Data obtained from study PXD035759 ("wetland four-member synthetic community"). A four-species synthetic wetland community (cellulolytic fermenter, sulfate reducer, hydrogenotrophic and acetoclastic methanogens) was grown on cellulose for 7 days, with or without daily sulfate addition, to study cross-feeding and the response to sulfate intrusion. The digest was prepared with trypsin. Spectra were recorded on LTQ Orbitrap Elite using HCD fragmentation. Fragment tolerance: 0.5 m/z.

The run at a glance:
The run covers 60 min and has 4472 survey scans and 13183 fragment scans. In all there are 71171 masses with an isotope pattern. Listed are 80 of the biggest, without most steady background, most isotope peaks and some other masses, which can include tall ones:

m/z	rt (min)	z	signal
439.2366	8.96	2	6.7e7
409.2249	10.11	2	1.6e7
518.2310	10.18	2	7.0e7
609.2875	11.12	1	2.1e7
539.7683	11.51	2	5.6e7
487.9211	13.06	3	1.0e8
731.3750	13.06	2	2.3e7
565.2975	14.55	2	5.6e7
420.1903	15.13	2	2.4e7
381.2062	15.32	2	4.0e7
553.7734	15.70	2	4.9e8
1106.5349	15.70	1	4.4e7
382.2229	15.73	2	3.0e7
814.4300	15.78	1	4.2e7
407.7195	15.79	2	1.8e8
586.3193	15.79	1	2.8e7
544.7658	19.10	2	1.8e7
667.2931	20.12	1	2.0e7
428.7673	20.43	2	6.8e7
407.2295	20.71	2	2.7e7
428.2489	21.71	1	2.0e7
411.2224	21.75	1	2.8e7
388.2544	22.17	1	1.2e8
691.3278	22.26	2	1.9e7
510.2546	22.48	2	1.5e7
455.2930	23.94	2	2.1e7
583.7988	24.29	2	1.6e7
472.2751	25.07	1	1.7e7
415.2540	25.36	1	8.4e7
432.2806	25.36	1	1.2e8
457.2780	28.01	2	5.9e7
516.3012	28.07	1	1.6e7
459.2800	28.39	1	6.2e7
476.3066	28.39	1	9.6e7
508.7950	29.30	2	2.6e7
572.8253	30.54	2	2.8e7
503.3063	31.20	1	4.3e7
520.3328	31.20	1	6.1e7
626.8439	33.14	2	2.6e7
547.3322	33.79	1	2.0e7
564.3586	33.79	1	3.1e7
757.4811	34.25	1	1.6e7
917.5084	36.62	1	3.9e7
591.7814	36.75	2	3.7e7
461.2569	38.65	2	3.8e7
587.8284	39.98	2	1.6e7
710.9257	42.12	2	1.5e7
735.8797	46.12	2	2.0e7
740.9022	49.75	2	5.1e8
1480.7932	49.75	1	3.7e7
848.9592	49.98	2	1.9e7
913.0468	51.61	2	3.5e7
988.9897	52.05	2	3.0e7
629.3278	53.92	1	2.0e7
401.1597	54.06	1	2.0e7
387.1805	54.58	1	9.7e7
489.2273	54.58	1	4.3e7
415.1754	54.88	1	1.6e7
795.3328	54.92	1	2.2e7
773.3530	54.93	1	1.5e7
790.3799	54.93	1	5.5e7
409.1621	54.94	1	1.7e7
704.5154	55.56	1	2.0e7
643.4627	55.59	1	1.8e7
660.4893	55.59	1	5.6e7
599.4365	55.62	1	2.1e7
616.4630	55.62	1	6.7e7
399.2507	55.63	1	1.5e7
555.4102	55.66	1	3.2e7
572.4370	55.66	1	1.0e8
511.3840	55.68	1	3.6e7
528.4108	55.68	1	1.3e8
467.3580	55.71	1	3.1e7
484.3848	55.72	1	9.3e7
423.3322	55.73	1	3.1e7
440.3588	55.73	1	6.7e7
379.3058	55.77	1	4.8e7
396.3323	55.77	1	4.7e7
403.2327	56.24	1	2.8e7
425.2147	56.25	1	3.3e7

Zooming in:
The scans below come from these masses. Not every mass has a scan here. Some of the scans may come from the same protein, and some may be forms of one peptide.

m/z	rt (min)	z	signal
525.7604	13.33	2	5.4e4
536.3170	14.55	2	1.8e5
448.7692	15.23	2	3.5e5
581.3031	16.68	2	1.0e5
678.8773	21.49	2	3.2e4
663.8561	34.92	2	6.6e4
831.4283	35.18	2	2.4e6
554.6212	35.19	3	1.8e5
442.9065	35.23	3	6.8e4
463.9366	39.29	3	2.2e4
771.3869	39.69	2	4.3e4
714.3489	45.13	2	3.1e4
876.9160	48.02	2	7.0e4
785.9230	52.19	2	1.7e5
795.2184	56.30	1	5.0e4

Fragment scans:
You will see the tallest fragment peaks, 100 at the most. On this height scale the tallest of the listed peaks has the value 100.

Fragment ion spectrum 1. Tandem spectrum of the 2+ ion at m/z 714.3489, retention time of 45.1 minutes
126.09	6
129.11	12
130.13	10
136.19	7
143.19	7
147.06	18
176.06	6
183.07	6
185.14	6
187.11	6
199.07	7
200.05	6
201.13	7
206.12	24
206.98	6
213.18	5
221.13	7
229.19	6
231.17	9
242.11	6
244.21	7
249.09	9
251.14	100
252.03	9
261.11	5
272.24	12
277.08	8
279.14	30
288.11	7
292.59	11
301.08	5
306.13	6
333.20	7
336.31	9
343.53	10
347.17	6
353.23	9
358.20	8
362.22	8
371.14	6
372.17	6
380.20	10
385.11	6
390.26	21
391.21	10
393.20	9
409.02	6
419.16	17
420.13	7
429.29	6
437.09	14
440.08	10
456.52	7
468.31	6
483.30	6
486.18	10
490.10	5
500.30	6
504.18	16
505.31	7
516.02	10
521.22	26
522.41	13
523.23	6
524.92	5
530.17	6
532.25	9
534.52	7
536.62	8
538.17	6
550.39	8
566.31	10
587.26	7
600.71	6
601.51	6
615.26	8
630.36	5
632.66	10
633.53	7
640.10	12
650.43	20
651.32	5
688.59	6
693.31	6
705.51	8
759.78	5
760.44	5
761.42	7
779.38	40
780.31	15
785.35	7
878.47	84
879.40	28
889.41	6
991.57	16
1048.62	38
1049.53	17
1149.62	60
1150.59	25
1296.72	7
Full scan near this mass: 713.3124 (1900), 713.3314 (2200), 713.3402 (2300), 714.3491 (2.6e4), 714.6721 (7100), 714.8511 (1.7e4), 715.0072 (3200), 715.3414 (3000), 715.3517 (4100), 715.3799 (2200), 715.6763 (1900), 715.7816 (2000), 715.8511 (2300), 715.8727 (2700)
Assignments: y1-H2O 129.11, y1 147.06, y2-NH3 229.19, a2 251.14, b2-H2O 261.11, b2 279.14, y3 333.20, b3-H2O 362.22, y4-H2O 372.17, b3 380.20, y4 390.26, b4-H2O 419.16, b4 437.09, y5-NH3 504.18, y5-NH3 iso1 505.31, y5 521.22, y10++ 524.92, b5-H2O 532.25, b5 550.39, y11-H2O++ 566.31, y6 650.43, y6 iso1 651.32, precursor-H2O++ 705.51, b7-H2O 760.44, y7 779.38, y7 iso1 780.31, y8 878.47, y8 iso1 879.40, b8-H2O 889.41, y9 991.57, y10 1048.62, y10 iso1 1049.53, y11 1149.62, y11 iso1 1150.59, y12 1296.72
Ranking:
1. MFTGIVEEMGSVK (confidence 99%)
From: Riboflavin synthase (Ccel_2005, B8I3K9)

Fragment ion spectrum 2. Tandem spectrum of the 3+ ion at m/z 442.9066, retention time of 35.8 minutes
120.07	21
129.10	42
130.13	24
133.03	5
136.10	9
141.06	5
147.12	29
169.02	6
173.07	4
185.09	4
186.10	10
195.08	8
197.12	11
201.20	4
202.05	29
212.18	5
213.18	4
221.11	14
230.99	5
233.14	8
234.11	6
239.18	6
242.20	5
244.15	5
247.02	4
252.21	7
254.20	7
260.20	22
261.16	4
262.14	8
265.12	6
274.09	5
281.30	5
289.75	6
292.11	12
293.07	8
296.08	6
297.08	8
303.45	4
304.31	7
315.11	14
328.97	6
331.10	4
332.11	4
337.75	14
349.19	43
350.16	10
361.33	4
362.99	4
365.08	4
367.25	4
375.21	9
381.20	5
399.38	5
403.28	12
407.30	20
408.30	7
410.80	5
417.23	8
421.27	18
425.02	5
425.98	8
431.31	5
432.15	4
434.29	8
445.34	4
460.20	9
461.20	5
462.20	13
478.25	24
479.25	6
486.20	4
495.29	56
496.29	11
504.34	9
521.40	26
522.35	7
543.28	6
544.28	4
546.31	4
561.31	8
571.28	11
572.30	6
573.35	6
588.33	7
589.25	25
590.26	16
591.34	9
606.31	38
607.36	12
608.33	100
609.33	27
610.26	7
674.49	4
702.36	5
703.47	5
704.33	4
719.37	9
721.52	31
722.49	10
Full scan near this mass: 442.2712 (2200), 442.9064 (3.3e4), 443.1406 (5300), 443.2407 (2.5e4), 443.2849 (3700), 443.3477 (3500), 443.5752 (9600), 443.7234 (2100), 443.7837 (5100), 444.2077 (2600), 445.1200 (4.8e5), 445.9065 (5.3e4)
Assignments: F immonium 120.07, y1-H2O 129.10, Y immonium 136.10, y1 147.12, y2 260.20, b2 292.11, y3 407.30, y3 iso1 408.30, b3 421.27, b4-H2O 460.20, b4 478.25, b4 iso1 479.25, y4-NH3 504.34, y4 521.40, y4 iso1 522.35, b5 606.31, b5 iso1 607.36, y5 608.33, y5 iso1 609.33, b6 719.37, y6 721.52, y6 iso1 722.49
Ranking:
1. KYEGQLSNFIK (confidence 99%)
From: DivIVA family protein (Ccel_2210, B8I4P8)

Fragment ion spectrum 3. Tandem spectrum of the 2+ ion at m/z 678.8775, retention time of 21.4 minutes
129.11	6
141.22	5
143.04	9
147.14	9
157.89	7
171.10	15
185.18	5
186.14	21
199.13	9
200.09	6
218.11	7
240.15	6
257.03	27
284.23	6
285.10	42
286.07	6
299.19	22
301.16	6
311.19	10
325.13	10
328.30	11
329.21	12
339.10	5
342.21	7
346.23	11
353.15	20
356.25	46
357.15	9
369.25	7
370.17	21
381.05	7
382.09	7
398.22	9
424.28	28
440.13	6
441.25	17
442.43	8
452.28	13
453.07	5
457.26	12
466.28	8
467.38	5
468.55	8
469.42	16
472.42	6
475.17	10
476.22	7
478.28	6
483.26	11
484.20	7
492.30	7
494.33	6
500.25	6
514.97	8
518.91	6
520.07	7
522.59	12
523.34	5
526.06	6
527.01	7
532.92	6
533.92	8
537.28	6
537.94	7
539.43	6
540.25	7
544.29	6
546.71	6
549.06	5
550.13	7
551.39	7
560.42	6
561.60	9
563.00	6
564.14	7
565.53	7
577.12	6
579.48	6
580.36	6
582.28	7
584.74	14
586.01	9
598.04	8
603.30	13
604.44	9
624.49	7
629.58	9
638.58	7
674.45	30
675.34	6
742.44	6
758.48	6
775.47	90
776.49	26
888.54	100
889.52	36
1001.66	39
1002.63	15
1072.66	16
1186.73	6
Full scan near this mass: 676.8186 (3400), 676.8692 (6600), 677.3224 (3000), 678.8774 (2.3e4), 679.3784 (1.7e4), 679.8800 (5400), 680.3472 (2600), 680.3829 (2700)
Assignments: y1-H2O 129.11, y1 147.14, b2 171.10, y2 218.11, b3 285.10, a4 or y3-H2O 328.30, y3-NH3 329.21, y3 346.23, b4 356.25, b4 iso1 357.15, a5 441.25, b5-NH3 452.28, y4-H2O 457.26, b5 469.42, y4 475.17, y5 603.30, y12++ 629.58, y6 674.45, y6 iso1 675.34, y7-NH3 758.48, y7 775.47, y7 iso1 776.49, y8 888.54, y8 iso1 889.52, y9 1001.66, y9 iso1 1002.63, y10 1072.66, y11 1186.73
Ranking:
1. VANALITAQEQAK (confidence 99%)
From: DivIVA family protein (Ccel_2210, B8I4P8)

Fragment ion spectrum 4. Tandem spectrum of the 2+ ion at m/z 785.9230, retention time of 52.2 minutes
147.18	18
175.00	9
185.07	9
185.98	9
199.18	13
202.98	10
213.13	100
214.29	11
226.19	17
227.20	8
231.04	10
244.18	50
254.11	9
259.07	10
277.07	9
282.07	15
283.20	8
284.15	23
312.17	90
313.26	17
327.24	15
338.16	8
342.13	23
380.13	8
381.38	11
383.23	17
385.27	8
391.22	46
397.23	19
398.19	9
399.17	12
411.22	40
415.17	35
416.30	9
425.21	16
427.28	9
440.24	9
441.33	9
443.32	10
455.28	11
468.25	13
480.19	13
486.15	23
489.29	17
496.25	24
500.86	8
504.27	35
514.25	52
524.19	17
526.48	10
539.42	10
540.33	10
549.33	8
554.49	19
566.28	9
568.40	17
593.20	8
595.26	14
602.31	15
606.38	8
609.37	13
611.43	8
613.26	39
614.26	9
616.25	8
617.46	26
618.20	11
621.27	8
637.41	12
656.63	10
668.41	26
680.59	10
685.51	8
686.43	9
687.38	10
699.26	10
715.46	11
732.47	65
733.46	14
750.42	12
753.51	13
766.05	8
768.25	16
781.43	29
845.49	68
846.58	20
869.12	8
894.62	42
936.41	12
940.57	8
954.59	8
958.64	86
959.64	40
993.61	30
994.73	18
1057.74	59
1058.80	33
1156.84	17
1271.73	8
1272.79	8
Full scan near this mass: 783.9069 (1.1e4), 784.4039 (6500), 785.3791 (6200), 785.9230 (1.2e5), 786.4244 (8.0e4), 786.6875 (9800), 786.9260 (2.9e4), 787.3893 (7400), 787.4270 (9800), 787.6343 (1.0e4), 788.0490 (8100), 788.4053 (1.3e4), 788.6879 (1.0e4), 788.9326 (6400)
Assignments: y1 147.18, a2 175.00, b2-H2O 185.07, b2 202.98, y2-H2O 226.19, y2 244.18, b3-H2O 282.07, y3 391.22, b4-H2O 397.23, b4 415.17, b4 iso1 416.30, b5-H2O 496.25, y4 504.27, b5 514.25, b6-H2O 595.26, b6 613.26, b6 iso1 614.26, y5 617.46, y6 732.47, y6 iso1 733.46, y7 845.49, y7 iso1 846.58, b9-H2O 936.41, y8-H2O 940.57, b9 954.59, y8 958.64, y8 iso1 959.64, y9 1057.74, y9 iso1 1058.80, y10 1156.84, y11 1271.73, y11 iso1 1272.79
Ranking:
1. DSPDVVLLDIIM[Oxidation]PK (confidence 99%)
From: Stage 0 sporulation protein A homolog (Ccel_2425, B8I5L9)

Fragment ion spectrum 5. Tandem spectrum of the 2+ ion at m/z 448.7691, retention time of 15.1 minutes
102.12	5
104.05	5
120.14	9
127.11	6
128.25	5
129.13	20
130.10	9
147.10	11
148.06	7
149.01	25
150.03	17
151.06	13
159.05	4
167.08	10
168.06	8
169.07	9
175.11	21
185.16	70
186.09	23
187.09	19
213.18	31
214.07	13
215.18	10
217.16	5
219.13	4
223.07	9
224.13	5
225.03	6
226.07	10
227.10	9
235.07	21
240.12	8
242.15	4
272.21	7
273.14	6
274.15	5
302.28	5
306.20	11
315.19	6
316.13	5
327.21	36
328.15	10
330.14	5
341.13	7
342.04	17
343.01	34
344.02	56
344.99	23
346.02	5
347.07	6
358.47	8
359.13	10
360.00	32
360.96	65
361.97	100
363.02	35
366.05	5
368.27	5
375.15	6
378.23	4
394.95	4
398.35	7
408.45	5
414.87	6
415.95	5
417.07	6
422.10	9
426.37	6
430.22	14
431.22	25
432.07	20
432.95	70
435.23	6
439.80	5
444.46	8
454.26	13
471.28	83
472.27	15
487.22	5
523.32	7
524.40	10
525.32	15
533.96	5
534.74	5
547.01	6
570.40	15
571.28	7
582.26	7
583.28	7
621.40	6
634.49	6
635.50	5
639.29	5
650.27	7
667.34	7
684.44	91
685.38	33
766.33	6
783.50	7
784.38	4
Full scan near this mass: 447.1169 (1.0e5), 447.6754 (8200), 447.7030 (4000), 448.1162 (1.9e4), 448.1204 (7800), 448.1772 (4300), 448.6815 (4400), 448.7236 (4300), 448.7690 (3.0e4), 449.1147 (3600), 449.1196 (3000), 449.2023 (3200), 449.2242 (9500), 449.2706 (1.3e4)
Assignments: y1 175.11, a2 185.16, b2 213.18, b3 327.21, y6++ 343.01, b4 426.37, y4-NH3 454.26, y4 471.28, y4 iso1 472.27, b5 523.32, y5 570.40, y5 iso1 571.28, y6-NH3 667.34, y6 684.44, y6 iso1 685.38, y7 783.50, y7 iso1 784.38
Ranking:
1. LVNVPQAR (confidence 99%)
From: 3-phosphoshikimate 1-carboxyvinyltransferase (aroA, B8I5M2)

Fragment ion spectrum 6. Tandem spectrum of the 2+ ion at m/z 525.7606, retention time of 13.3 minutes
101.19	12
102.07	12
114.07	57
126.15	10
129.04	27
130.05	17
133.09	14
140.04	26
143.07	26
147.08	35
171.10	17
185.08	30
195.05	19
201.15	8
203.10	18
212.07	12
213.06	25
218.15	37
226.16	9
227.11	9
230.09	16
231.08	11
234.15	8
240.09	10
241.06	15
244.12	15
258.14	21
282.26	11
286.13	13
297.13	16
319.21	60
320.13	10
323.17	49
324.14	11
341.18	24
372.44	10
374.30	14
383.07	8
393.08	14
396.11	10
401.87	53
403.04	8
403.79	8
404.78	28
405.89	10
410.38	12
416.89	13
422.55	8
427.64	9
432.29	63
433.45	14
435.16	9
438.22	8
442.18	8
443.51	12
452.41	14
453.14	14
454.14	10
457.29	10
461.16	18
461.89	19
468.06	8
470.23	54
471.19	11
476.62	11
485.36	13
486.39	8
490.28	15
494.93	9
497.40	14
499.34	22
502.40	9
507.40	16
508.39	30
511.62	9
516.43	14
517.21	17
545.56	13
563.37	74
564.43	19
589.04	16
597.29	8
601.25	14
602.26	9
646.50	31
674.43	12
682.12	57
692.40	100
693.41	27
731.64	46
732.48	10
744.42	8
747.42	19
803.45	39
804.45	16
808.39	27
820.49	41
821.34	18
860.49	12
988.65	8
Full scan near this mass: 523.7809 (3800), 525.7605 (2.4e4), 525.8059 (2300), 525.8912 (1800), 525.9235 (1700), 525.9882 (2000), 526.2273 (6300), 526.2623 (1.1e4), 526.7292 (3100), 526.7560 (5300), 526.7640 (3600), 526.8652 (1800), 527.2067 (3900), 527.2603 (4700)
Assignments: a1 102.07, y1 147.08, y2-NH3 201.15, a2 203.10, b2-H2O 213.06, y2 218.15, b2 231.08, y5++ 282.26, y3 319.21, b3-H2O 341.18, y4 432.29, y4 iso1 433.45, b4-H2O 470.23, y5 563.37, y5 iso1 564.43, b5-H2O 601.25, y6 692.40, y6 iso1 693.41, y7-NH3 803.45, y7-NH3 iso1 804.45, y7 820.49, y7 iso1 821.34
Ranking:
1. ETQEMLTAK (confidence 99%)
From: Uncharacterized protein (Ccel_1441, B8I1W9)

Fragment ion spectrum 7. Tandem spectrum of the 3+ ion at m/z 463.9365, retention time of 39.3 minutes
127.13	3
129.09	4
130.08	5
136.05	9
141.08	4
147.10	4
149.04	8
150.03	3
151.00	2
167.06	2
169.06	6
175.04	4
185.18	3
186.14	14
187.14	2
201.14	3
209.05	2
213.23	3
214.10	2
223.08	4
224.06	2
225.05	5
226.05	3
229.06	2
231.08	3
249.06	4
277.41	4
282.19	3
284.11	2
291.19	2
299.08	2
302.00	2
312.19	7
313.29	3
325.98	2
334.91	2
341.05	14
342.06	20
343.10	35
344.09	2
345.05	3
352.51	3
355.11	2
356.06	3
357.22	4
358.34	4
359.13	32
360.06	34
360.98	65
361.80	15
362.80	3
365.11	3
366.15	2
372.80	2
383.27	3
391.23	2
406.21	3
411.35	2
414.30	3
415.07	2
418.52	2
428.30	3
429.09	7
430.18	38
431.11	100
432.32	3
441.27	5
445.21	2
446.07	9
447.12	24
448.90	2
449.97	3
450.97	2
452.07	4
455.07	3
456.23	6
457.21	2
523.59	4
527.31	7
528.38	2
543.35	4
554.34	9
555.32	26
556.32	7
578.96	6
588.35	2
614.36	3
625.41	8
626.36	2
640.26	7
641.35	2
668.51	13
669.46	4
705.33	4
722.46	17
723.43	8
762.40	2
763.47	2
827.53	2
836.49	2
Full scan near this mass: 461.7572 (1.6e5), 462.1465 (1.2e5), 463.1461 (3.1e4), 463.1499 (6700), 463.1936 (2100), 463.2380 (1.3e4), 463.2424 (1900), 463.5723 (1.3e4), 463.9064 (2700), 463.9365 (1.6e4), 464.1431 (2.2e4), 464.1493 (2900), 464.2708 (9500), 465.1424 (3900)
Assignments: y2 312.19, a3 357.22, y3 441.27, b4 456.23, b4 iso1 457.21, y4 554.34, b5 555.32, b5 iso1 556.32, y5 625.41, y5 iso1 626.36, b6 668.51, b6 iso1 669.46, y6 722.46, y6 iso1 723.43, b8 836.49
Ranking:
1. DRLAVLPALEHR (confidence 90%)
From: Uncharacterized protein (Ccel_1441, B8I1W9)

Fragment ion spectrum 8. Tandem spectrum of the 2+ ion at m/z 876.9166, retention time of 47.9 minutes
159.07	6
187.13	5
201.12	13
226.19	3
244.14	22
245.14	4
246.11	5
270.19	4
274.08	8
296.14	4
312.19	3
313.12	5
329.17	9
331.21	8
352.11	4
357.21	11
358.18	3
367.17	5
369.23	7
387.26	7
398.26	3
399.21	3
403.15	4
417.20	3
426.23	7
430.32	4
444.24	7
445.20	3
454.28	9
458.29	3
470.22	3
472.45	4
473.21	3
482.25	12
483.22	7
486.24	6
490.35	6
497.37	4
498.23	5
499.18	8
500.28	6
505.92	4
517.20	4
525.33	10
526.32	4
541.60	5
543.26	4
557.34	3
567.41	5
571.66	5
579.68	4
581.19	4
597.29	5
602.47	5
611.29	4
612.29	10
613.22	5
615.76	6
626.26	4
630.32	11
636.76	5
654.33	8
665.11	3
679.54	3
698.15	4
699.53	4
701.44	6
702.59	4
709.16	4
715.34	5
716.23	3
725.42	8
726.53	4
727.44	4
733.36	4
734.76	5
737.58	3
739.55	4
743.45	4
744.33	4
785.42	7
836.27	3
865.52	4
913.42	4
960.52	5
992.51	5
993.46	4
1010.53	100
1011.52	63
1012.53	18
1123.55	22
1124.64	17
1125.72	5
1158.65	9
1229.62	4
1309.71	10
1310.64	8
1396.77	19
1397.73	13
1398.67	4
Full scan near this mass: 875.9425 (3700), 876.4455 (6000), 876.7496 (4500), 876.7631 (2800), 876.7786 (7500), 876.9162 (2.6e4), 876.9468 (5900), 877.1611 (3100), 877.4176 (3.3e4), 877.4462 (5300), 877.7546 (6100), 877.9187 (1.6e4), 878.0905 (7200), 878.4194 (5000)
Assignments: W immonium 159.07, b3-H2O 226.19, b3 244.14, a4 329.17, b4 357.21, b4 iso1 358.18, y3 367.17, b5-H2O 426.23, b5 444.24, y4 454.28, y5 525.33, y5 iso1 526.32, b6-H2O 612.29, b6-H2O iso1 613.22, b6 630.32, y6 654.33, a7 715.34, b7-H2O 725.42, b7-H2O iso1 726.53, b7 743.45, y7 785.42, y8 913.42, y9-H2O 992.51, y9 1010.53, y9 iso1 1011.52, y10 1123.55, y10 iso1 1124.64, y11 1309.71, y11 iso1 1310.64, y12 1396.77, y12 iso1 1397.73
Ranking:
1. GADISWLPQMEASGYK (confidence 99%)
From: Arabinogalactan endo-beta-1,4-galactanase (Ccel_2123, B8I434)

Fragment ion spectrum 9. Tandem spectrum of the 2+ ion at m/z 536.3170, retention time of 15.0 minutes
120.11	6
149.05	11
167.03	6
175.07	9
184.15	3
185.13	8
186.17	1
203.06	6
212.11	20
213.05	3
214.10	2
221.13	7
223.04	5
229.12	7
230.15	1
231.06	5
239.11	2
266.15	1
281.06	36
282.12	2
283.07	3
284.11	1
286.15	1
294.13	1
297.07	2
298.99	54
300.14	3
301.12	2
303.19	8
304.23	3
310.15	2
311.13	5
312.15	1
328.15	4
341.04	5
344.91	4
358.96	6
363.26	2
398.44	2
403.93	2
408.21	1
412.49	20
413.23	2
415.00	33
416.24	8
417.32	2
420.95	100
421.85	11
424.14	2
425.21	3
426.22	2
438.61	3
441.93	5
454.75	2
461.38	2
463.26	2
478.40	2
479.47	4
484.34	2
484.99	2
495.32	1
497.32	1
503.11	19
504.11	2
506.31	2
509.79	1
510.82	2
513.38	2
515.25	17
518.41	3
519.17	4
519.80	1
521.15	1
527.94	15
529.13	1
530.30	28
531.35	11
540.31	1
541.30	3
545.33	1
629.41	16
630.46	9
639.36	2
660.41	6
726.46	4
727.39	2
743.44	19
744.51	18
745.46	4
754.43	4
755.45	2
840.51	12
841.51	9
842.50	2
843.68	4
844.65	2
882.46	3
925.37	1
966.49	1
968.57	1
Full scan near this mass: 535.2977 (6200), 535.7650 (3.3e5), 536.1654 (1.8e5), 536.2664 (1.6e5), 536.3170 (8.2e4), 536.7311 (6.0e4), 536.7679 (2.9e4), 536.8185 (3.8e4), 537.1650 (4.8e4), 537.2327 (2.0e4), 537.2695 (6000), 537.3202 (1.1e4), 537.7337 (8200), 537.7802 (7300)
Assignments: b2-NH3 212.11, b2 229.12, y2 303.19, b3-H2O 310.15, b3-NH3 311.13, b3 328.15, b4-H2O 424.14, b4-NH3 425.21, y8++ 479.47, a5 515.25, y5 630.46, y6-H2O 726.46, y6-H2O iso1 727.39, y6 744.51, y6 iso1 745.46, y7 843.68, y7 iso1 844.65
Ranking:
1. NNVNTLLRK (confidence 99%)
From: Uncharacterized protein (Ccel_1441, B8I1W9)

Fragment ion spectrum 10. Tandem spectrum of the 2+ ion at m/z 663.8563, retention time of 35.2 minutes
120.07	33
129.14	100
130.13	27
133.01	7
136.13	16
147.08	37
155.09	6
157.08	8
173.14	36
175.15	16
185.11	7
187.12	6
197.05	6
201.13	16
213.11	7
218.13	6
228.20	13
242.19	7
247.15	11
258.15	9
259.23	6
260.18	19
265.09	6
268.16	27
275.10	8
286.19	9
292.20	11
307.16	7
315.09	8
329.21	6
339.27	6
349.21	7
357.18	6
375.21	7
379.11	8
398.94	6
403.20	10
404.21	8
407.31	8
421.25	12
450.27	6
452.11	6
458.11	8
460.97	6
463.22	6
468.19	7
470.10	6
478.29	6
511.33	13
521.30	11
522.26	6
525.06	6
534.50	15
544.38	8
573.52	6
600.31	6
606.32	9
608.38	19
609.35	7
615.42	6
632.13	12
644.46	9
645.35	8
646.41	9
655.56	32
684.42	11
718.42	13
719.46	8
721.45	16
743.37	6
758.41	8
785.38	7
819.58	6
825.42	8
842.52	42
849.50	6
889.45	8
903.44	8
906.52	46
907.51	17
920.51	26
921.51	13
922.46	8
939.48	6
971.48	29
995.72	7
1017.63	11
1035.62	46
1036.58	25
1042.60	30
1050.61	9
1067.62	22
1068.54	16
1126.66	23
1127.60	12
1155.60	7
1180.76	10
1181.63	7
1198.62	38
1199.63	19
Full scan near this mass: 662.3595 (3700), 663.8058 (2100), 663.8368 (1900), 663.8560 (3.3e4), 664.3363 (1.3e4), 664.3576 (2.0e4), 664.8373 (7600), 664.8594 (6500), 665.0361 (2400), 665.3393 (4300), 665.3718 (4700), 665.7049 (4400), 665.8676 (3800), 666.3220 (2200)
The same neutral mass as scan 2, at another charge. The peaks in common include that scan's b4, b5, y1, y2, y3, y4, y5 and y6.
Assignments: F immonium 120.07, y1-H2O 129.14, Y immonium 136.13, y1 147.08, y2-H2O 242.19, y2 260.18, b2-NH3 275.10, b2 292.20, b3-H2O 403.20, y3 407.31, b3 421.25, a4 450.27, b4 478.29, y4 521.30, b9++ 534.50, b5 606.32, y5 608.38, y5 iso1 609.35, y6 721.45, y7 849.50, y8-NH3 889.45, b8-NH3 903.44, y8 906.52, y8 iso1 907.51, b8 920.51, b8 iso1 921.51, y9 1035.62, y9 iso1 1036.58, b9-NH3 1050.61, b9 1067.62, b9 iso1 1068.54, y10 1198.62, y10 iso1 1199.63
Ranking:
1. KYEGQLSNFIK (confidence 99%)
From: DivIVA family protein (Ccel_2210, B8I4P8)

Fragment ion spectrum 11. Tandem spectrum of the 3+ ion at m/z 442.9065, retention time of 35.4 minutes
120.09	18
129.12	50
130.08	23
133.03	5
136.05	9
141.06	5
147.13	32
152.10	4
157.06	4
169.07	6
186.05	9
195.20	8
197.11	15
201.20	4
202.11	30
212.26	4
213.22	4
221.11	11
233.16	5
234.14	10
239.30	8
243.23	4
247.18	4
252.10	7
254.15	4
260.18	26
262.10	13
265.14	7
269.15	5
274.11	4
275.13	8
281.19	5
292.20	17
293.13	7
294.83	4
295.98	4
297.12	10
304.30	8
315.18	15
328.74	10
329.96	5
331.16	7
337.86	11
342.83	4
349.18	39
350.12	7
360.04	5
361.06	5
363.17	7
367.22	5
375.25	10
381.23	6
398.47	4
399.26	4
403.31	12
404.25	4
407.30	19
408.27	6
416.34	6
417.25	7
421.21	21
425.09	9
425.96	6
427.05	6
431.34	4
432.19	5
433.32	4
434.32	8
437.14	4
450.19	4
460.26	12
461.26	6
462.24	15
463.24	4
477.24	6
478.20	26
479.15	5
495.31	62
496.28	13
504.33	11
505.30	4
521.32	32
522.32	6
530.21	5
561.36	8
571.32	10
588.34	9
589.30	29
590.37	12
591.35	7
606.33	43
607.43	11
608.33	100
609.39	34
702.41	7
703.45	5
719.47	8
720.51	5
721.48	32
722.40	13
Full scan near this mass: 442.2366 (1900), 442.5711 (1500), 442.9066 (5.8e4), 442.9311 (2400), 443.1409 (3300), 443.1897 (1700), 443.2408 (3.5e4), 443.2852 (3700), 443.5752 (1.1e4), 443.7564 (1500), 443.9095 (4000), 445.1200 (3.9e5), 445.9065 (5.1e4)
Same precursor as scan 2 and at about the same time. The peaks in common include that scan's b5, b6, y1, y2, y3, y4, y5 and y6.
Assignments: F immonium 120.09, y1-H2O 129.12, Y immonium 136.05, y1 147.13, y2 260.18, b2 292.20, y3 407.30, y3 iso1 408.27, b3 421.21, b4-H2O 460.26, b4 478.20, b4 iso1 479.15, y4-NH3 504.33, y4-NH3 iso1 505.30, y4 521.32, y4 iso1 522.32, b5 606.33, b5 iso1 607.43, y5 608.33, y5 iso1 609.39, b6 719.47, y6 721.48, y6 iso1 722.40
Ranking:
1. KYEGQLSNFIK (confidence 99%)
From: DivIVA family protein (Ccel_2210, B8I4P8)

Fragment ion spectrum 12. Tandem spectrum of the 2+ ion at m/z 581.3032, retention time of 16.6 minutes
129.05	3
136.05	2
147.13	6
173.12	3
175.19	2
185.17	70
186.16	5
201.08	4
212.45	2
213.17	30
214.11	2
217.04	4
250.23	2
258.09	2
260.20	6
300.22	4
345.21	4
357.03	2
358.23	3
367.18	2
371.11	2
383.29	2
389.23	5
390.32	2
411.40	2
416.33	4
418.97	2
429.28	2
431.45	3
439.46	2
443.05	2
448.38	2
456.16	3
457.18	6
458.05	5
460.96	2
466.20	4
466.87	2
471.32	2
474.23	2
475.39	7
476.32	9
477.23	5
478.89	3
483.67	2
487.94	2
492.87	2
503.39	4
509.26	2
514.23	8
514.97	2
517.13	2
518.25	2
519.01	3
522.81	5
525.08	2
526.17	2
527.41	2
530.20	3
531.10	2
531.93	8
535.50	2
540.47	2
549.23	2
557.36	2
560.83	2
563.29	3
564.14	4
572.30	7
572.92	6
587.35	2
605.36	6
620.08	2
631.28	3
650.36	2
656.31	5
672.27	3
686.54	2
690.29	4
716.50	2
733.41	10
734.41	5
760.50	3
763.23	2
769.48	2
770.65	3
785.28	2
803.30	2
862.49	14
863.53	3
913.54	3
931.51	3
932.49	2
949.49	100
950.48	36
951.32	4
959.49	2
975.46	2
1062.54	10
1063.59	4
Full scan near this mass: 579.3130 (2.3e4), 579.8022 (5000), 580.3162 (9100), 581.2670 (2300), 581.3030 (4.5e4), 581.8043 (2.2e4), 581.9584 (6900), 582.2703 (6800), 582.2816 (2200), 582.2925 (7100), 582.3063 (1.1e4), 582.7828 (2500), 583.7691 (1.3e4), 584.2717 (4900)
Assignments: y1 147.13, a2 185.17, b2 213.17, y2 260.20, b3 300.22, y3 389.23, y3 iso1 390.32, b4 429.28, y4 476.32, y5-H2O 587.35, y5 605.36, y6 733.41, y6 iso1 734.41, y7 862.49, y7 iso1 863.53, y8-H2O 931.51, y8 949.49, y8 iso1 950.48, y9 1062.54, y9 iso1 1063.59
Ranking:
1. VLSEQESELK (confidence 99%)
From: Uncharacterized protein (Ccel_1441, B8I1W9)

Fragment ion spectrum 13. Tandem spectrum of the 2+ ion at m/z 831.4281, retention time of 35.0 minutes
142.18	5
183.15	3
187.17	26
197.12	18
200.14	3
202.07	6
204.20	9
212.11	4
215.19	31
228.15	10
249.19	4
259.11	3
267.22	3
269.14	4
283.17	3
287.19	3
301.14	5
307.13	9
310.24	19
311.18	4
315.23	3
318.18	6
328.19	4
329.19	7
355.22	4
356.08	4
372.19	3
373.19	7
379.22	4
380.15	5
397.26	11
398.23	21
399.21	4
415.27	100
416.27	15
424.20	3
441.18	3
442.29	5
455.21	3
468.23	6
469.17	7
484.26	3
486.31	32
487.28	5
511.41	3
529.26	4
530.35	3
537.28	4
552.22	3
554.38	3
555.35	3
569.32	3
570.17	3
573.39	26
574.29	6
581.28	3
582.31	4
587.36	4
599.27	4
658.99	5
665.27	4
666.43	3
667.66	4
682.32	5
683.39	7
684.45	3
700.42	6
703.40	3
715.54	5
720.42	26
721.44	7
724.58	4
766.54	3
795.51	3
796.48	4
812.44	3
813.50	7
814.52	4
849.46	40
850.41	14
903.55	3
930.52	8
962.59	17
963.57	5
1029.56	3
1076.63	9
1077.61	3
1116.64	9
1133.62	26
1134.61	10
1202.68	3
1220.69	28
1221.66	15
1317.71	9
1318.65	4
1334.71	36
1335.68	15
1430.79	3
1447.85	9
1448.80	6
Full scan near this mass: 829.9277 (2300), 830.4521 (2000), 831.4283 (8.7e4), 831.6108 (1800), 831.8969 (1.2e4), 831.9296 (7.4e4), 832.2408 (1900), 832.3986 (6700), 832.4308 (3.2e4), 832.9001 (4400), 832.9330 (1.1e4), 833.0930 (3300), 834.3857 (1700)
Assignments: a2 or y2-NH3 187.17, b2-H2O 197.12, y2 204.20, b2 215.19, b3-H2O 310.24, y3 318.18, b3 328.19, y4-H2O 397.26, y4-NH3 398.23, y4-NH3 iso1 399.21, y4 415.27, y4 iso1 416.27, b4 442.29, y5 486.31, y5 iso1 487.28, b5-H2O 511.41, b5 529.26, y6-H2O 555.35, b6-NH3 569.32, y6 573.39, y6 iso1 574.29, b7-H2O 682.32, b7-NH3 683.39, b7-NH3 iso1 684.45, b7 700.42, y7-NH3 703.40, y7 720.42, y7 iso1 721.44, b8-H2O 795.51, b8-NH3 796.48, b8 813.50, b8 iso1 814.52, y8 849.46, y8 iso1 850.41, y9 962.59, y9 iso1 963.57, y10 1076.63, y10 iso1 1077.61, y11-NH3 1116.64, y11 1133.62, y11 iso1 1134.61, y12-H2O 1202.68, y12 1220.69, y12 iso1 1221.66, y13-NH3 1317.71, y13-NH3 iso1 1318.65, y13 1334.71, y13 iso1 1335.68, y14 1447.85, y14 iso1 1448.80
Ranking:
1. ITINSGNIEFSAPNGK (confidence 99%)
From: Rhs element Vgr protein (Ccel_1509, B8I235)

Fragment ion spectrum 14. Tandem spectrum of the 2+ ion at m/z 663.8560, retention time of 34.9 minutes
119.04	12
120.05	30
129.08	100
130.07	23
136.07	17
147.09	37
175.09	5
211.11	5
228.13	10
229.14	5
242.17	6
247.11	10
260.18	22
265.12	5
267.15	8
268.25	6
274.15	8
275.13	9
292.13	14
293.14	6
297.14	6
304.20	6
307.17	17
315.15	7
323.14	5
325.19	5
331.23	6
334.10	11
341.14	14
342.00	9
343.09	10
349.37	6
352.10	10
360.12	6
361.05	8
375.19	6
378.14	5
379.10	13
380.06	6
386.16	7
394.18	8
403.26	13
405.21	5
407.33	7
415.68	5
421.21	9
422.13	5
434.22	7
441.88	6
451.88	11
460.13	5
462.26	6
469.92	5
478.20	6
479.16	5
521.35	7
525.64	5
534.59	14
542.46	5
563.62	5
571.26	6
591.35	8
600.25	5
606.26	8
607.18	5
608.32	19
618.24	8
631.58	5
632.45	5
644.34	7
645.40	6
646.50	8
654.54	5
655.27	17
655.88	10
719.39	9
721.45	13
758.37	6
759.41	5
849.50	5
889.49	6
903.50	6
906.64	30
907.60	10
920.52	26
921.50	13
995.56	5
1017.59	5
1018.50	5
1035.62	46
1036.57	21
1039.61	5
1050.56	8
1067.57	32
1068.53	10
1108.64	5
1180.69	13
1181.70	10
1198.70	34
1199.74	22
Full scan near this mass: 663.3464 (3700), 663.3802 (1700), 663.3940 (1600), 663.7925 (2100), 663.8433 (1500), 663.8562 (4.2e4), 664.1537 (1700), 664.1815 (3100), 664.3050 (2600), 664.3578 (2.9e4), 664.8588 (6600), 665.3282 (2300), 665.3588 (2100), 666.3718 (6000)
The same neutral mass as scan 11, in a different charge state. Recurring here: that scan's b5, b6, y1, y2, y3, y4, y5 and y6.
Assignments: F immonium 120.05, y1-H2O 129.08, Y immonium 136.07, y1 147.09, y2 260.18, b2-H2O 274.15, b2-NH3 275.13, b2 292.13, b3-H2O 403.26, y3 407.33, b3 421.21, b4 478.20, y4 521.35, b5 606.26, y5 608.32, b6 719.39, y6 721.45, y7 849.50, y8-NH3 889.49, b8-NH3 903.50, y8 906.64, y8 iso1 907.60, b8 920.52, b8 iso1 921.50, y9-H2O 1017.59, y9 1035.62, y9 iso1 1036.57, a9 1039.61, b9-NH3 1050.56, b9 1067.57, b9 iso1 1068.53, b10 1180.69, b10 iso1 1181.70, y10 1198.70, y10 iso1 1199.74
Ranking:
1. KYEGQLSNFIK (confidence 99%)
From: DivIVA family protein (Ccel_2210, B8I4P8)

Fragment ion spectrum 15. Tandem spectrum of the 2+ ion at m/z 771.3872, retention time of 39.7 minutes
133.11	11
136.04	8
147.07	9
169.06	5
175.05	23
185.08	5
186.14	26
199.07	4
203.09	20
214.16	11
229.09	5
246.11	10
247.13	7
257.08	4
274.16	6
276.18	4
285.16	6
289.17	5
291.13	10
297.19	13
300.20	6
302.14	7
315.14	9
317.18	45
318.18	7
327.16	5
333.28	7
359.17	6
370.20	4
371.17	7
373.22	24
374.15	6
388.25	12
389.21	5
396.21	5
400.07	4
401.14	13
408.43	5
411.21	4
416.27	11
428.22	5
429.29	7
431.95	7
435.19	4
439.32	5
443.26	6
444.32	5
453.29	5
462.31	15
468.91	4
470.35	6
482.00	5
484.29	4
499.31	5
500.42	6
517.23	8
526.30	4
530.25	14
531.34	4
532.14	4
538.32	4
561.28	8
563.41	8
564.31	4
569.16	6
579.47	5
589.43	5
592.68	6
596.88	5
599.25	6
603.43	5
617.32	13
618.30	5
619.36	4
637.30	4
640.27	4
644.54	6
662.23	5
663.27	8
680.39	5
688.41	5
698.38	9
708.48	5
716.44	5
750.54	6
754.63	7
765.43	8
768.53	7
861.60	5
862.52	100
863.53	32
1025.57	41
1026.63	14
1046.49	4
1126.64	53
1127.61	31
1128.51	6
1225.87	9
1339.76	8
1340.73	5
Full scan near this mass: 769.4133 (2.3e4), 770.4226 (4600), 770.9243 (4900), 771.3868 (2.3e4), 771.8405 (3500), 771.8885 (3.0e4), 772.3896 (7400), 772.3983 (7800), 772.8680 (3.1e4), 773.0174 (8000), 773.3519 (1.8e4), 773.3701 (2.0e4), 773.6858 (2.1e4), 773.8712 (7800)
Assignments: Y immonium 136.04, y1 147.07, a2 175.05, b2-H2O 185.08, b2-NH3 186.14, b2 203.09, y2 246.11, a3 289.17, b3-NH3 300.20, b3 317.18, y3 333.28, a4 388.25, b4 416.27, y4 462.31, b5-H2O 499.31, b5 517.23, y5 561.28, b6-NH3 663.27, b6 680.39, y6 708.48, y7 765.43, y8 862.52, y8 iso1 863.53, y9 1025.57, y9 iso1 1026.63, y10 1126.64, y10 iso1 1127.61, y11 1225.87, y12 1339.76, y12 iso1 1340.73
Ranking:
1. AMNVTYPGFVESVK (confidence 99%)
From: 3-phosphoshikimate 1-carboxyvinyltransferase (aroA, B8I5M2)

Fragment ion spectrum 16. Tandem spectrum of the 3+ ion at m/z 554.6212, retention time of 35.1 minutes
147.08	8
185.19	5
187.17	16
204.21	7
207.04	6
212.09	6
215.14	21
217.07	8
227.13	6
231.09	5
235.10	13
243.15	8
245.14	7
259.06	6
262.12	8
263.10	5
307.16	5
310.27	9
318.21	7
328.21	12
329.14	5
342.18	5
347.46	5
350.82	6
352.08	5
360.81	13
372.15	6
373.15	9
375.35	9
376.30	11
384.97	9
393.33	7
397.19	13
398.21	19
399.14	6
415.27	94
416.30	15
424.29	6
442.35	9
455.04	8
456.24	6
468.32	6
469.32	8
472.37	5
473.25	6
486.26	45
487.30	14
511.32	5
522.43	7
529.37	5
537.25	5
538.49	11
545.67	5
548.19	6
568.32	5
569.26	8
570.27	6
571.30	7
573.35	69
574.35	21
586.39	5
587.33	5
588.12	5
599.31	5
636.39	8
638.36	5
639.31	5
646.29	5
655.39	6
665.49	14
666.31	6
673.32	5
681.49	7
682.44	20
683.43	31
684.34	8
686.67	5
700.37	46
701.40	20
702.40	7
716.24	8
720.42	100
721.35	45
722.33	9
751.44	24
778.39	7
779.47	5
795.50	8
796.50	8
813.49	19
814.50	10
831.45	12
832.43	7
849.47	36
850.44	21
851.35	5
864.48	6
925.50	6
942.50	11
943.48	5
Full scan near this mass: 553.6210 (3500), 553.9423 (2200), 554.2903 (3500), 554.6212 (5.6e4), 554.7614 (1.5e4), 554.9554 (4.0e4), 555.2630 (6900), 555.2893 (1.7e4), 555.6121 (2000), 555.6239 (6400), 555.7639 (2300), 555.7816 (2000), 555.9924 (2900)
Same neutral mass as scan 13, at another charge and at about the same time. The peaks in common include that scan's b8, y2, y3, y4, y5, y6, y7 and y8.
Assignments: y1 147.08, a2 or y2-NH3 187.17, y2 204.21, b2 215.14, b3-H2O 310.27, y3 318.21, b3 328.21, y7++ 360.81, y4-H2O 397.19, y4-NH3 or b8-H2O++ 398.21, y4 415.27, y4 iso1 416.30, b4-H2O 424.29, b4 442.35, y5-H2O 468.32, y5-NH3 469.32, y5 486.26, y5 iso1 487.30, b5-H2O 511.32, b5 529.37, b6-H2O 568.32, b6-NH3 569.26, y6 573.35, y6 iso1 574.35, b6 586.39, b7-H2O 682.44, b7-NH3 683.43, b7-NH3 iso1 684.34, b7 700.37, b7 iso1 701.40, y7 720.42, y7 iso1 721.35, b8-H2O 795.50, b8 813.49, b8 iso1 814.50, y8-H2O 831.45, y8 849.47, y8 iso1 850.44, b9 942.50, b9 iso1 943.48
Ranking:
1. ITINSGNIEFSAPNGK (confidence 99%)
From: Rhs element Vgr protein (Ccel_1509, B8I235)

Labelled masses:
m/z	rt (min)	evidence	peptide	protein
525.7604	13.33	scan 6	ETQEMLTAK	Uncharacterized protein (B8I1W9)
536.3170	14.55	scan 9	NNVNTLLRK	Uncharacterized protein (B8I1W9)
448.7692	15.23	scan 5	LVNVPQAR	aroA
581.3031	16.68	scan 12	VLSEQESELK	Uncharacterized protein (B8I1W9)
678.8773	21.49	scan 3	VANALITAQEQAK	DivIVA family protein (B8I4P8)
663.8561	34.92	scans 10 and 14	KYEGQLSNFIK	DivIVA family protein (B8I4P8)
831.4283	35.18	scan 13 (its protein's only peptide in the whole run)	ITINSGNIEFSAPNGK	Rhs element Vgr protein (B8I235) (rests on one peptide)
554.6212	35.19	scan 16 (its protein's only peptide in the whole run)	ITINSGNIEFSAPNGK	Rhs element Vgr protein (B8I235) (rests on one peptide)
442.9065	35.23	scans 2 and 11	KYEGQLSNFIK	DivIVA family protein (B8I4P8)
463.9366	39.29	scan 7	DRLAVLPALEHR	Uncharacterized protein (B8I1W9)
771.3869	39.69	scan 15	AMNVTYPGFVESVK	aroA
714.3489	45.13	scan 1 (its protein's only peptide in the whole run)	MFTGIVEEMGSVK	Riboflavin synthase (B8I3K9) (rests on one peptide)
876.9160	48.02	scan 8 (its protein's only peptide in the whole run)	GADISWLPQMEASGYK	Arabinogalactan endo-beta-1,4-galactanase (B8I434) (rests on one peptide)
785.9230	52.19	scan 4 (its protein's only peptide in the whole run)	DSPDVVLLDIIM[Oxidation]PK	Stage 0 sporulation protein A homolog (B8I5L9) (rests on one peptide)
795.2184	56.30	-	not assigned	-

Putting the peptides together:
- Scans 2, 3, 10, 11 and 14: 2 peptides of DivIVA family protein (Ccel_2210, B8I4P8). These scans cover residues 72-84 and 132-142 of its 146 residues.
- Scans 5 and 15: 2 peptides of 3-phosphoshikimate 1-carboxyvinyltransferase (aroA, B8I5M2). These scans cover residues 323-330 and 400-413 of its 422 residues.
- Scans 6, 7, 9 and 12: 4 peptides of Uncharacterized protein (Ccel_1441, B8I1W9). These scans cover residues 11-22, 35-43, 77-85 and 97-106 of its 314 residues.